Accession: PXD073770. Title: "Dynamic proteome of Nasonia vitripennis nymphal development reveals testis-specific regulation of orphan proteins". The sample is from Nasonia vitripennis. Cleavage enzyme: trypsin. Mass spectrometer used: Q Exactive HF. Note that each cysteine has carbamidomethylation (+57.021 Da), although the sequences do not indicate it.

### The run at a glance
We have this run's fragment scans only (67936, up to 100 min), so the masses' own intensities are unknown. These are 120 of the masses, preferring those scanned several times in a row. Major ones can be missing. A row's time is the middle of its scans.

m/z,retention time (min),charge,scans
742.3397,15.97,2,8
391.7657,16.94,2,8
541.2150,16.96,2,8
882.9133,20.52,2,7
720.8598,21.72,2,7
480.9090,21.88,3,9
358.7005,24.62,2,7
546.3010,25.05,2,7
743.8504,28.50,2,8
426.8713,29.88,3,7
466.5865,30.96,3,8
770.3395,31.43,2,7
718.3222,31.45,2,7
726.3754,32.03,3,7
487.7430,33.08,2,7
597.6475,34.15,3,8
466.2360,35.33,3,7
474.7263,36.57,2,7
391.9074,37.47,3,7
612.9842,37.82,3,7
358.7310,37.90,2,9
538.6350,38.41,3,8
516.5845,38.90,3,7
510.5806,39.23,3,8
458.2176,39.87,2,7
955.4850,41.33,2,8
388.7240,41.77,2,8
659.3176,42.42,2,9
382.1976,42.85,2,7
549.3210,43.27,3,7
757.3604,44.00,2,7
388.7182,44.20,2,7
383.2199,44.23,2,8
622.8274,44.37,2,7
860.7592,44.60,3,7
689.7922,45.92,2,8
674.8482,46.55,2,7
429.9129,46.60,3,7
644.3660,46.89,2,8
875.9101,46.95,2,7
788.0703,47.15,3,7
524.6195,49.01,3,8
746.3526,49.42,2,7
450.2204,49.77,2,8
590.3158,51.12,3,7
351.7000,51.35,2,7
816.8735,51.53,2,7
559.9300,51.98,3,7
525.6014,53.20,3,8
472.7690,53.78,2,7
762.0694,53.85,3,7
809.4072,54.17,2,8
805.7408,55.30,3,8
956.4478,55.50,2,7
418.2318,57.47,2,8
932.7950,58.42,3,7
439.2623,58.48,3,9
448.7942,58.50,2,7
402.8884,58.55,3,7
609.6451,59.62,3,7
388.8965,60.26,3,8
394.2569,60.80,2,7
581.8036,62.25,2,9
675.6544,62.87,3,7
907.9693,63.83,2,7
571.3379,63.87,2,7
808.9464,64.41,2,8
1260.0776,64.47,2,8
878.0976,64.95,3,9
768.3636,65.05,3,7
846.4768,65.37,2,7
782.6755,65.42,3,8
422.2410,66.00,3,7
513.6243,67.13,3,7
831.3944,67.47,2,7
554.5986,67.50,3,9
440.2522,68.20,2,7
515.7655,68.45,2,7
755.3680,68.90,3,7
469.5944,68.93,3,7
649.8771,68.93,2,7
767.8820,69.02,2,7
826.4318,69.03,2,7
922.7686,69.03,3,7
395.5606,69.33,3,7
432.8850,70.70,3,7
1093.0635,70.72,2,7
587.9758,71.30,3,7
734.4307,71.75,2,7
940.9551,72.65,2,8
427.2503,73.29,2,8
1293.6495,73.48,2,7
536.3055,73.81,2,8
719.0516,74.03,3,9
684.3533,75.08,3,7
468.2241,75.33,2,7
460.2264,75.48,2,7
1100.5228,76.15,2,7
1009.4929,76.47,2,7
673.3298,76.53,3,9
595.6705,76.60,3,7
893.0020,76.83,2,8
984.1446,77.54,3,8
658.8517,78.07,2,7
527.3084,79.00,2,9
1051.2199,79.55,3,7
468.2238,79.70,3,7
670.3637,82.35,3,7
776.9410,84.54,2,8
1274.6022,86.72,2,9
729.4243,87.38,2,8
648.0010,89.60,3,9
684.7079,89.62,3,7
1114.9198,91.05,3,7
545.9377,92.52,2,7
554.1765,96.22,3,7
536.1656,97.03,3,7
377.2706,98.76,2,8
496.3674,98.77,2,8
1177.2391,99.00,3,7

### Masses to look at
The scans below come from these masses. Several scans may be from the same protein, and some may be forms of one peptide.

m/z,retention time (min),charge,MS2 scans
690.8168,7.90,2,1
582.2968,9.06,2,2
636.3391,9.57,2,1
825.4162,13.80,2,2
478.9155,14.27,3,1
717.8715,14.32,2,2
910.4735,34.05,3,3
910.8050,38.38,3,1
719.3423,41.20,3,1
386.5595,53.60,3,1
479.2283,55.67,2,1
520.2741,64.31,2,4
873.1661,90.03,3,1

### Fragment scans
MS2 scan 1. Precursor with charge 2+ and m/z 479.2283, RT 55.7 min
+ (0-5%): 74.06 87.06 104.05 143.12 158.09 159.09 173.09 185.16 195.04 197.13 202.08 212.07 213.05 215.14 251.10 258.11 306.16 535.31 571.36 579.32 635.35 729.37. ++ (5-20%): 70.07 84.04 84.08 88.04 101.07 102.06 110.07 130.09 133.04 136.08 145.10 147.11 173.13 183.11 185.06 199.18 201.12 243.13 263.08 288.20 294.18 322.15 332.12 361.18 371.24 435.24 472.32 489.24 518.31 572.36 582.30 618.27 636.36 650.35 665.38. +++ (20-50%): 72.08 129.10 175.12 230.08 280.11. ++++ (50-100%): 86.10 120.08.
Assignments: 147.11 [y1 +K]; 294.18 [y2 +F]; 579.32 [y5 +DAV]; 650.35 [y6 +A]; 129.10 [y1-18]; 130.09 [y1-17]; 133.04 [a1]; 280.11 [a2]; 258.11 [internal ADA]; 72.08 [imm(V)]; 84.08 [imm(K-17)]; 88.04 [imm(D)]; 120.08 [imm(F)]
Peptide: CFADAVFK
Probability: 0.99

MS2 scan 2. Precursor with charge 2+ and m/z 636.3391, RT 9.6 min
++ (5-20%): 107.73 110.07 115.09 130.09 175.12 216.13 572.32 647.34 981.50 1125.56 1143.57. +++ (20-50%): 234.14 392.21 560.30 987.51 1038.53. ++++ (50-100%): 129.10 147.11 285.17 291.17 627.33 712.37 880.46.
Assignments: 147.11 [y1 +K]; 234.14 [y2 +S]; 291.17 [y3 +G]; 392.21 [y4 +T]; 560.30 [y6 +PA]; 647.34 [y7 +S]; 987.51 [y11]; 572.32 [y12^2+ +R]; 285.17 [b3 +AGR]; 712.37 [b8]; 880.46 [b10 +PA]; 981.50 [b11 +T]; 1038.53 [b12 +G]; 1125.56 [b13 +S]; 129.10 [y1-18]; 130.09 [y1-17]; 216.13 [y2-18]; 627.33 [p-18^2+]
Peptide: AGRPTAASPATGSK
Probability: 0.99

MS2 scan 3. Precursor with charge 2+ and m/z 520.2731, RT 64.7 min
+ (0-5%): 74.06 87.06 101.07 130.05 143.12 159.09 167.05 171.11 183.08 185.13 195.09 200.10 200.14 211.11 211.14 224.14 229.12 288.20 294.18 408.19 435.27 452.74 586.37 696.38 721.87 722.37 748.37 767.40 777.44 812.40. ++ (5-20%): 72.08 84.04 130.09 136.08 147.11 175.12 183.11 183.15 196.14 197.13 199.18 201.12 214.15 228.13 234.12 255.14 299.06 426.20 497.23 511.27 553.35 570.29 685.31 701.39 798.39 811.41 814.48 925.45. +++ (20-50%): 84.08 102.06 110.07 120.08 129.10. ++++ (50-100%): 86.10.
Assignments: 255.14 [y2 +HV]; 228.13 [y4^2+ +SL]; 570.29 [y5 +D]; 685.31 [y6 +D]; 798.39 [y7 +L]; 224.14 [b2-18]; 767.40 [b7-18]; 101.07 [a1]; 214.15 [a2]; 511.27 [p-18^2+]; 72.08 [imm(V)]; 84.04 [imm(Q-17)]; 86.10 [imm(L/I)]; 110.07 [imm(H)]
Peptide: QLLDDSLHV
Probability: 0.90

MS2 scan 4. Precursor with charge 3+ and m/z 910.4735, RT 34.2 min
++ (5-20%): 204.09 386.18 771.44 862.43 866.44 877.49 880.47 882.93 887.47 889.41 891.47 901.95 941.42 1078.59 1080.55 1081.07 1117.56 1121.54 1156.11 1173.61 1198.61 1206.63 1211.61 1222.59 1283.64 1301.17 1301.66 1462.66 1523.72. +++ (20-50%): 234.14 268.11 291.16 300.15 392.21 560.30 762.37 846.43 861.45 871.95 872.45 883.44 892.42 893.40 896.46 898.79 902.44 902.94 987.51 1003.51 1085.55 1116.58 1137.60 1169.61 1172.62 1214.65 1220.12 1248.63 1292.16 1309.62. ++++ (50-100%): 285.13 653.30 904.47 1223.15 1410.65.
Relative to scan 2, the neutral mass is about 1457.74 Da heavier. Recurring here: scan 2's y2, y3, y4, y6 and y11.
Assignments: 234.14 [y2 +SK]; 291.16 [y3 +G]; 392.21 [y4 +T]; 560.30 [y6 +PA]; 987.51 [y11]; 1080.55 [y22^2+]; 1172.62 [y24^2+ +AL]; 1223.15 [y25^2+ +T]; 861.45 [y26^3+ +H]; 285.13 [b2 +FH]; 386.18 [b3 +T]; 871.95 [b16^2+]; 1085.55 [b21^2+]; 1169.61 [b23^2+ +PA]; 1220.12 [b24^2+ +T]; 1248.63 [b25^2+ +G]; 1292.16 [b26^2+ +S]; 872.45 [y10-18]; 1211.61 [b24-17^2+]; 1283.64 [b26-17^2+]; 904.47 [p-18^3+]
Peptide: FHTALNGTRPISYAGRPTAASPATGSK
Probability: 0.90

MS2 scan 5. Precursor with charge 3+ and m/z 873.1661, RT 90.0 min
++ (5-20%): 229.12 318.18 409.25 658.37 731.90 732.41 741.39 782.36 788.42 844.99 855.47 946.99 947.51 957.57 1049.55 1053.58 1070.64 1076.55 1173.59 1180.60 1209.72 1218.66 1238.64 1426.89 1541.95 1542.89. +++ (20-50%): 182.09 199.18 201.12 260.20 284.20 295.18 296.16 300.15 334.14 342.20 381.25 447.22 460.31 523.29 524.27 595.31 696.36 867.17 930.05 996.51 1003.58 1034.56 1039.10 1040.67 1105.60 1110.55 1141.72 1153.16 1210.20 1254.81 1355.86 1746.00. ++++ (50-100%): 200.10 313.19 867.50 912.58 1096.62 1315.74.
Assignments: 260.20 [y2 +LK]; 460.31 [y4 +SI]; 912.58 [y8]; 1040.67 [y9 +K]; 1141.72 [y10 +T]; 1254.81 [y11 +L]; 1355.86 [y12 +T]; 1426.89 [y13 +A]; 844.99 [y15^2+ +FD]; 1746.00 [y16 +G]; 930.05 [y17^2+ +L]; 1003.58 [y18^2+ +F]; 1039.10 [y19^2+ +A]; 1096.62 [y20^2+ +D]; 1153.16 [y21^2+ +I]; 1209.72 [y22^2+ +L]; 200.10 [b2 +QA]; 313.19 [b3 +L]; 182.09 [b2-18]; 295.18 [b3-18]; 296.16 [b3-17]; 409.25 [b4-17]; 523.29 [b5-18]; 524.27 [b5-17]; 595.31 [b6-17]; 741.39 [b7-18]; 855.47 [b8-17]; 1173.59 [b11-18]; 867.17 [p-18^3+]; 867.50 [p-17^3+]; 201.12 [internal IS]; 229.12 [internal ID]; 300.15 [internal IDA]; 318.18 [internal FLG]; 334.14 [internal DAF]; 342.20 [internal LID]; 447.22 [internal IDAF]
Peptide: QALIDAFLGFDATLTKPEIISILK
Probability: 0.99

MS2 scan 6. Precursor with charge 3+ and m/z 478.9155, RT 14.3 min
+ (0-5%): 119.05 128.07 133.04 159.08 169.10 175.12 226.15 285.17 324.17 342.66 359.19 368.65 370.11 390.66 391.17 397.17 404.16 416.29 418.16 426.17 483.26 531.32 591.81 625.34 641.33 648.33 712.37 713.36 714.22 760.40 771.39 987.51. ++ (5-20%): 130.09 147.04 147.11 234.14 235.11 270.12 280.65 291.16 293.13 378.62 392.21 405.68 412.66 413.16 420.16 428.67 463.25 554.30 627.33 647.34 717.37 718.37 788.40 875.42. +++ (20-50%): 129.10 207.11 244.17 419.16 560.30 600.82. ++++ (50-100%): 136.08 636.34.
Compared with scan 2, the neutral mass is about 163.06 Da heavier. Shared peaks include that scan's y1, y2, y3, y4, y6, y7 and y11. Moved by the same mass: that scan's b8 to 875.42 (b9 here).
Assignments: 147.11 [y1 +K]; 234.14 [y2 +S]; 291.16 [y3 +G]; 392.21 [y4 +T]; 463.25 [y5 +A]; 560.30 [y6 +P]; 280.65 [y6^2+]; 647.34 [y7 +S]; 324.17 [y7^2+]; 718.37 [y8 +A]; 987.51 [y11 +PTA]; 600.82 [y13^2+ +GR]; 636.34 [y14^2+ +A]; 235.11 [b2 +YA]; 717.37 [b7]; 359.19 [b7^2+]; 788.40 [b8 +A]; 875.42 [b9 +S]; 129.10 [y1-18]; 130.09 [y1-17]; 771.39 [y9-18]; 591.81 [y13-18^2+]; 627.33 [y14-18^2+]; 207.11 [a2]; 760.40 [a8]; 159.08 [internal AS]; 169.10 [internal PA]; 285.17 [internal AGR]; 136.08 [imm(Y)]
Peptide: YAGRPTAASPATGSK
Probability: 0.99

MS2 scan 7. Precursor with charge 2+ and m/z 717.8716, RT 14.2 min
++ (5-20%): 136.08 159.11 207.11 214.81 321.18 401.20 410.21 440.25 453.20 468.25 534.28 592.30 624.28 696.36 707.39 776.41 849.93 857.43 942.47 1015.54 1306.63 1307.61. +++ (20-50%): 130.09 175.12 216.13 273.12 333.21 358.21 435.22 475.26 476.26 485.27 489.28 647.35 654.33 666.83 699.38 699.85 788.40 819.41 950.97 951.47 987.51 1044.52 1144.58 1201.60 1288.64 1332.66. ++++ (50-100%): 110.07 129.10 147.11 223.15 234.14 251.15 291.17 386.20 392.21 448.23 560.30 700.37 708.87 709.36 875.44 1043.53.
Same neutral mass as scan 6, at another charge and at about the same time. Recurring here: that scan's b8, b9, y1, y2, y3, y4, y6 and y11.
Assignments: 147.11 [y1 +K]; 234.14 [y2 +S]; 291.17 [y3 +G]; 392.21 [y4 +T]; 560.30 [y6 +PA]; 987.51 [y11]; 448.23 [b4]; 788.40 [b8]; 875.44 [b9 +S]; 1043.53 [b11 +PA]; 1144.58 [b12 +T]; 1201.60 [b13 +G]; 1288.64 [b14 +S]; 129.10 [y1-18]; 130.09 [y1-17]; 216.13 [y2-18]; 700.37 [y8-18]; 386.20 [y9-18^2+]; 857.43 [b9-18]; 592.30 [b13-18^2+]; 207.11 [a2]; 1015.54 [a11]; 708.87 [p-18^2+]; 709.36 [p-17^2+]; 136.08 [imm(Y)]
Peptide: YAGRPTAASPATGSK
Probability: 0.99

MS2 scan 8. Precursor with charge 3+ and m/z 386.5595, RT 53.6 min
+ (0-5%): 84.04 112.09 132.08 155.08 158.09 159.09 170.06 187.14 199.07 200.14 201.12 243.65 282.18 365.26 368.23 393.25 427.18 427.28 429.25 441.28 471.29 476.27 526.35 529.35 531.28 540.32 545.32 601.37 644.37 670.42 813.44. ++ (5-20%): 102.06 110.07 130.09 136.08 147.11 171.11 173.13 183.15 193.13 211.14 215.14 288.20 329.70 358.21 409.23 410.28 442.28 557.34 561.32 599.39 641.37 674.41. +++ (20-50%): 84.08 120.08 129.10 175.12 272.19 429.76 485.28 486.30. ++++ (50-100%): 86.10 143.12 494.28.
Assignments: 175.12 [y1 +R]; 272.19 [y4^2+ +VLR]; 329.70 [y5^2+ +D]; 429.76 [y7^2+ +SL]; 494.28 [y8^2+ +E]; 171.11 [b2 +GL]; 158.09 [y1-17]; 427.28 [y3-17]; 526.35 [y4-17]; 641.37 [y5-17]; 485.28 [y8-18^2+]; 143.12 [a2]; 173.13 [internal SL-28]; 201.12 [internal SL]; 84.04 [imm(E-18)]; 86.10 [imm(L/I)]; 102.06 [imm(E)]; 112.09 [imm(R-17)]
Peptide: GLESLDVLRR
Probability: 0.99
Probably co-isolated: KAPLFITPLR/3 at m/z 385.91, with 200.14 [b2]; 288.20 [y2]; 410.28 [b4]; 486.30 [y4]; 557.34 [b5]; 599.39 [y5]; 670.42 [b6]

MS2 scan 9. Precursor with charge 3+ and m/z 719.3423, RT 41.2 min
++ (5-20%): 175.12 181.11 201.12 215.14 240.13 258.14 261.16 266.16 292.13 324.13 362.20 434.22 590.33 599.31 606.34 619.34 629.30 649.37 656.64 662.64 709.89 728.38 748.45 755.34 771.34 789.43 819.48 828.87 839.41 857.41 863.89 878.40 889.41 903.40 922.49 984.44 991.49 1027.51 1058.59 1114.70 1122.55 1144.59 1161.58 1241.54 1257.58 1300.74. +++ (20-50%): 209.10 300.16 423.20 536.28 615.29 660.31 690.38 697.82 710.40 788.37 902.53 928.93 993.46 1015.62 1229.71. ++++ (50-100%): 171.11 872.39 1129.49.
Assignments: 175.12 [y1 +R]; 434.22 [y3 +MQ]; 660.31 [y5 +PE]; 788.37 [y6 +Q]; 903.40 [y7 +D]; 1129.49 [y9 +PE]; 1257.58 [y10 +K]; 629.30 [y10^2+]; 697.82 [y11^2+ +H]; 755.34 [y12^2+ +D]; 828.87 [y13^2+ +F]; 872.39 [y14^2+ +S]; 928.93 [y15^2+ +L]; 993.46 [y16^2+ +E]; 662.64 [y16^3+]; 171.11 [b2 +AV]; 300.16 [b3 +E]; 1027.51 [b9]; 771.34 [y6-17]; 984.44 [y16-18^2+]; 201.12 [internal LS]; 266.16 [internal HK]
Peptide: AVELSFDHKPEDQPEMQR
Probability: 0.99
Probably co-isolated: HADVIIVAGTVTNK/2 at m/z 719.40, with 209.10 [b2]; 261.16 [y2]; 324.13 [b3]; 362.20 [y3]; 423.20 [b4]; 536.28 [b5]; 619.34 [y6]; 649.37 [b6]; 690.38 [y7]; 902.53 [y9]; 1015.62 [y10]; 1229.71 [y12]; 1300.74 [y13]

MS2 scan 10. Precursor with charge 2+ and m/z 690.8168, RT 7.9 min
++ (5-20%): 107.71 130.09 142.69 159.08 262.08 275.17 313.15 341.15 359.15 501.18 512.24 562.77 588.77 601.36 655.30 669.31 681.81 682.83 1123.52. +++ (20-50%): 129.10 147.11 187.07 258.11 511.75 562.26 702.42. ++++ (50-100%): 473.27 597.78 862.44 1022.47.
Assignments: 147.11 [y1 +K]; 275.17 [y3 +GA]; 473.27 [y5 +PT]; 601.36 [y6 +K]; 702.42 [y7 +T]; 862.44 [y8 +C]; 1022.47 [y9 +C]; 511.75 [y9^2+]; 1123.52 [y10 +T]; 562.26 [y10^2+]; 597.78 [y11^2+ +A]; 655.30 [y12^2+ +D]; 187.07 [b2 +AD]; 258.11 [b3 +A]; 359.15 [b4 +T]; 129.10 [y1-18]; 130.09 [y1-17]; 588.77 [y11-18^2+]; 341.15 [b4-18]; 501.18 [b5-18]; 159.08 [a2]; 681.81 [p-18^2+]; 262.08 [internal TC]
Peptide: ADATCCTKPTGAK
Probability: 0.99

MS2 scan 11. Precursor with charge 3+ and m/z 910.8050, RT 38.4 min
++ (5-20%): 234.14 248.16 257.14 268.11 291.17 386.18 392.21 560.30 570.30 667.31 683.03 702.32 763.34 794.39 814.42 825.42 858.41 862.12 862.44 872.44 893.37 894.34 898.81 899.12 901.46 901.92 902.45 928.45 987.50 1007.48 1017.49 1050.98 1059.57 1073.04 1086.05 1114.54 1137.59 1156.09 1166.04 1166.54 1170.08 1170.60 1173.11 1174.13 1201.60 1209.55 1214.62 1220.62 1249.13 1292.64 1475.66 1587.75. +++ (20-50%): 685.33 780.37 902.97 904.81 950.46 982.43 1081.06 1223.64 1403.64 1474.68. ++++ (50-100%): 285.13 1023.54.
Against scan 4, this peptide measures about 0.99 Da heavier. Shared peaks include that scan's b2, b3, y2, y3, y4, y6 and y11. Moved by the same mass, divided by the ion's charge: scan 4's b16^2+ to 872.44, b21^2+ to 1086.05, b23^2+ to 1170.08, b24^2+ to 1220.62, b25^2+ to 1249.13.
Assignments: 234.14 [y2 +SK]; 291.17 [y3 +G]; 392.21 [y4 +T]; 560.30 [y6 +PA]; 987.50 [y11]; 1023.54 [y21^2+]; 1081.06 [y22^2+ +N[+0.9840]]; 1137.59 [y23^2+ +L]; 1173.11 [y24^2+ +A]; 1223.64 [y25^2+ +T]; 285.13 [b2 +FH]; 386.18 [b3 +T]; 570.30 [b5 +AL]; 685.33 [b6 +N[+0.9840]]; 794.39 [b15^2+]; 872.44 [b16^2+ +R]; 1086.05 [b21^2+]; 1170.08 [b23^2+ +PA]; 1220.62 [b24^2+ +T]; 1249.13 [b25^2+ +G]; 1292.64 [b26^2+ +S]; 1214.62 [y25-18^2+]; 667.31 [b6-18]; 257.14 [a2]; 904.81 [p-18^3+]
Peptide: FHTALN[+0.9840]GTRPISYAGRPTAASPATGSK
Probability: 0.90

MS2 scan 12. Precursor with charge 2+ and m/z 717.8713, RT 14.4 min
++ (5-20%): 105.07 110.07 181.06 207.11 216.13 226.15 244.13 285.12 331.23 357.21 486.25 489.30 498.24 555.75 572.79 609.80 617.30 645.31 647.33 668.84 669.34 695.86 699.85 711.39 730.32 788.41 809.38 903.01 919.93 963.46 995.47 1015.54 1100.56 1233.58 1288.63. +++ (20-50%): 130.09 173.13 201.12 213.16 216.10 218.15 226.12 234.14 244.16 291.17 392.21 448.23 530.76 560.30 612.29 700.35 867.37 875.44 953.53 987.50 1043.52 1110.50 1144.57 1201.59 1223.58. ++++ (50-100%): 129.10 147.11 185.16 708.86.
The same precursor as scan 7 and at about the same time. Recurring here: scan 7's b13, b14, y1, y2, y3, y4, y6 and y11.
Assignments: 147.11 [y1 +K]; 234.14 [y2 +S]; 291.17 [y3 +G]; 392.21 [y4 +T]; 560.30 [y6 +PA]; 647.33 [y7 +S]; 987.50 [y11]; 448.23 [b4]; 788.41 [b8]; 875.44 [b9 +S]; 1043.52 [b11 +PA]; 1144.57 [b12 +T]; 572.79 [b12^2+]; 1201.59 [b13 +G]; 1288.63 [b14 +S]; 129.10 [y1-18]; 130.09 [y1-17]; 216.13 [y2-18]; 207.11 [a2]; 1015.54 [a11]; 708.86 [p-18^2+]; 226.12 [internal TAA-18]; 244.13 [internal TAA]
Peptide: YAGRPTAASPATGSK
Probability: 0.99

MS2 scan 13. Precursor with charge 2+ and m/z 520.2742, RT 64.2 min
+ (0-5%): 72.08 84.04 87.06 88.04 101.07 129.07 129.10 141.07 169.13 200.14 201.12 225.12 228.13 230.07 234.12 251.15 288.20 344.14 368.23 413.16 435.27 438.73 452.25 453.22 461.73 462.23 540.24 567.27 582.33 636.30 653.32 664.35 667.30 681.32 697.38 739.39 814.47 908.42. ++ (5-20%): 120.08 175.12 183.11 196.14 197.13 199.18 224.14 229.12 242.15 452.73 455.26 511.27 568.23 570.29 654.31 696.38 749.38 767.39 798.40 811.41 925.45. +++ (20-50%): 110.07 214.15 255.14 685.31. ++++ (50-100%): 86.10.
Same precursor as scan 3 and at about the same time. Shared peaks include scan 3's y2, y4^2+, y5, y6 and y7.
Assignments: 255.14 [y2 +HV]; 368.23 [y3 +L]; 455.26 [y4 +S]; 228.13 [y4^2+]; 570.29 [y5 +D]; 685.31 [y6 +D]; 798.40 [y7 +L]; 242.15 [b2 +QL]; 461.73 [b8^2+]; 667.30 [y6-18]; 224.14 [b2-18]; 225.12 [b2-17]; 452.25 [b4-18]; 567.27 [b5-18]; 654.31 [b6-18]; 767.39 [b7-18]; 452.73 [b8-18^2+]; 453.22 [b8-17^2+]; 101.07 [a1]; 214.15 [a2]; 511.27 [p-18^2+]; 183.11 [internal SL-18]; 201.12 [internal SL]; 229.12 [internal LD]; 251.15 [internal LH]; 344.14 [internal LDD]; 72.08 [imm(V)]; 84.04 [imm(Q-17)]; 86.10 [imm(L/I)]; 88.04 [imm(D)]; 110.07 [imm(H)]; 462.23 [b8^2+ iso1]
Peptide: QLLDDSLHV
Probability: 0.99

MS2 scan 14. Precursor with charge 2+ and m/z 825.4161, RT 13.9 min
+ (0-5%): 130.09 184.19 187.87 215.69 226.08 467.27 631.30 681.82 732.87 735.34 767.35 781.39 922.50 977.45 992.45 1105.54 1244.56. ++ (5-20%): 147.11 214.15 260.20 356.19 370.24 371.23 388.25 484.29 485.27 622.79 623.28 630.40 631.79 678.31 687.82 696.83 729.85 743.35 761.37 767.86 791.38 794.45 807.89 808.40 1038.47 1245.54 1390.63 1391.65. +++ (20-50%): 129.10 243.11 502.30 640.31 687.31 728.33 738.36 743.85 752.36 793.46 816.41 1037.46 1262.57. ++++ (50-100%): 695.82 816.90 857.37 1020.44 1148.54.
Assignments: 147.11 [y1 +K]; 260.20 [y2 +I]; 388.25 [y3 +Q]; 502.30 [y4 +N]; 630.40 [y5 +K]; 793.46 [y6 +Y]; 922.50 [y7 +E]; 732.87 [y11^2+]; 728.33 [b6]; 857.37 [b7 +E]; 1020.44 [b8 +Y]; 1148.54 [b9 +K]; 1262.57 [b10 +N]; 631.79 [b10^2+]; 1390.63 [b11 +Q]; 695.82 [b11^2+]; 752.36 [b12^2+ +I]; 129.10 [y1-18]; 130.09 [y1-17]; 370.24 [y3-18]; 371.23 [y3-17]; 484.29 [y4-18]; 485.27 [y4-17]; 781.39 [y12-17^2+]; 1244.56 [b10-18]; 1245.54 [b10-17]; 622.79 [b10-18^2+]; 623.28 [b10-17^2+]; 687.31 [b11-17^2+]; 743.35 [b12-18^2+]; 743.85 [b12-17^2+]; 992.45 [a8]; 816.41 [p-18^2+]; 816.90 [p-17^2+]; 243.11 [internal NQ]; 356.19 [internal NQI]
Peptide: ANQREEEYKNQIK
Probability: 0.99

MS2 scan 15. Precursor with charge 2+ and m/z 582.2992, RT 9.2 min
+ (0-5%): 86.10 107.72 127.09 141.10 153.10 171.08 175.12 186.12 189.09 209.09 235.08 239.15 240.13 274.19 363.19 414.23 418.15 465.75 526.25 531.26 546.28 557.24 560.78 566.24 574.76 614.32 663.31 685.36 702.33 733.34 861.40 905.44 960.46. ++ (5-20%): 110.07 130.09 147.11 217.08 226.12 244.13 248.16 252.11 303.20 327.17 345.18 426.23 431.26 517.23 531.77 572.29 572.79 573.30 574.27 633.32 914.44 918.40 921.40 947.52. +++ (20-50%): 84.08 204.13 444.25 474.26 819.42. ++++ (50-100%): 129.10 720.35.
Assignments: 147.11 [y1 +K]; 204.13 [y2 +G]; 303.20 [y3 +V]; 431.26 [y4 +Q]; 546.28 [y5 +D]; 633.32 [y6 +S]; 720.35 [y7 +S]; 819.42 [y8 +V]; 947.52 [y9 +K]; 474.26 [y9^2+]; 531.77 [y10^2+ +D]; 217.08 [b2 +TD]; 345.18 [b3 +K]; 444.25 [b4 +V]; 733.34 [b7 +SSD]; 861.40 [b8 +Q]; 960.46 [b9 +V]; 129.10 [y1-18]; 130.09 [y1-17]; 186.12 [y2-18]; 414.23 [y4-17]; 465.75 [y9-17^2+]; 327.17 [b3-18]; 426.23 [b4-18]; 189.09 [a2]; 573.30 [p-18^2+]; 244.13 [internal DK]; 418.15 [internal SSDQ]; 84.08 [imm(K-17)]
Peptide: TDKVSSDQVGK
Probability: 0.99

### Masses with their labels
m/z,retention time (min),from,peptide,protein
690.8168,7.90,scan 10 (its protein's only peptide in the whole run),ADATCCTKPTGAK,Disintegrin domain-containing protein (A0A7M7G6Z2) (rests on one peptide)
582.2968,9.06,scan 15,TDKVSSDQVGK,protein-serine/threonine phosphatase (A0A7M7Q2C7)
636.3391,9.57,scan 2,AGRPTAASPATGSK,2-oxoglutarate dehydrogenase complex component E1 (A0A7M7QUE5)
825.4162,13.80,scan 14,ANQREEEYKNQIK,Tropomyosin (A0A7M6UCV6)
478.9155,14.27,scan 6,YAGRPTAASPATGSK,2-oxoglutarate dehydrogenase complex component E1 (A0A7M7QUE5)
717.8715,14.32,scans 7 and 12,YAGRPTAASPATGSK,2-oxoglutarate dehydrogenase complex component E1 (A0A7M7QUE5)
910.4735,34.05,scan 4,FHTALNGTRPISYAGRPTAASPATGSK,2-oxoglutarate dehydrogenase complex component E1 (A0A7M7QUE5)
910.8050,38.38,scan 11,FHTALN[+0.9840]GTRPISYAGRPTAASPATGSK,2-oxoglutarate dehydrogenase complex component E1 (A0A7M7QUE5)
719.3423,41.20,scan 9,AVELSFDHKPEDQPEMQR,protein-serine/threonine phosphatase (A0A7M7Q2C7)
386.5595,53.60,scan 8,GLESLDVLRR,Complex 1 LYR protein domain-containing protein (A0A7M7QR07)
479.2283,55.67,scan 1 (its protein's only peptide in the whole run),CFADAVFK,MICOS complex subunit MIC10 (A0A7M7G6J6) (rests on one peptide)
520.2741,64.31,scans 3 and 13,QLLDDSLHV,2-oxoglutarate dehydrogenase complex component E1 (A0A7M7QUE5)
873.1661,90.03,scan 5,QALIDAFLGFDATLTKPEIISILK,protein-serine/threonine phosphatase (A0A7M7Q2C7)

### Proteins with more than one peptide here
- Scans 2, 3, 4, 6, 7, 11, 12 and 13: 4 peptides of 2-oxoglutarate dehydrogenase complex component E1 (A0A7M7QUE5). These scans cover residues 984-1010 and 1019-1027 of its 1027 residues.
- Scans 5, 9 and 15: 3 peptides of protein-serine/threonine phosphatase (A0A7M7Q2C7). These scans cover residues 10-20, 89-112 and 469-486 of its 667 residues.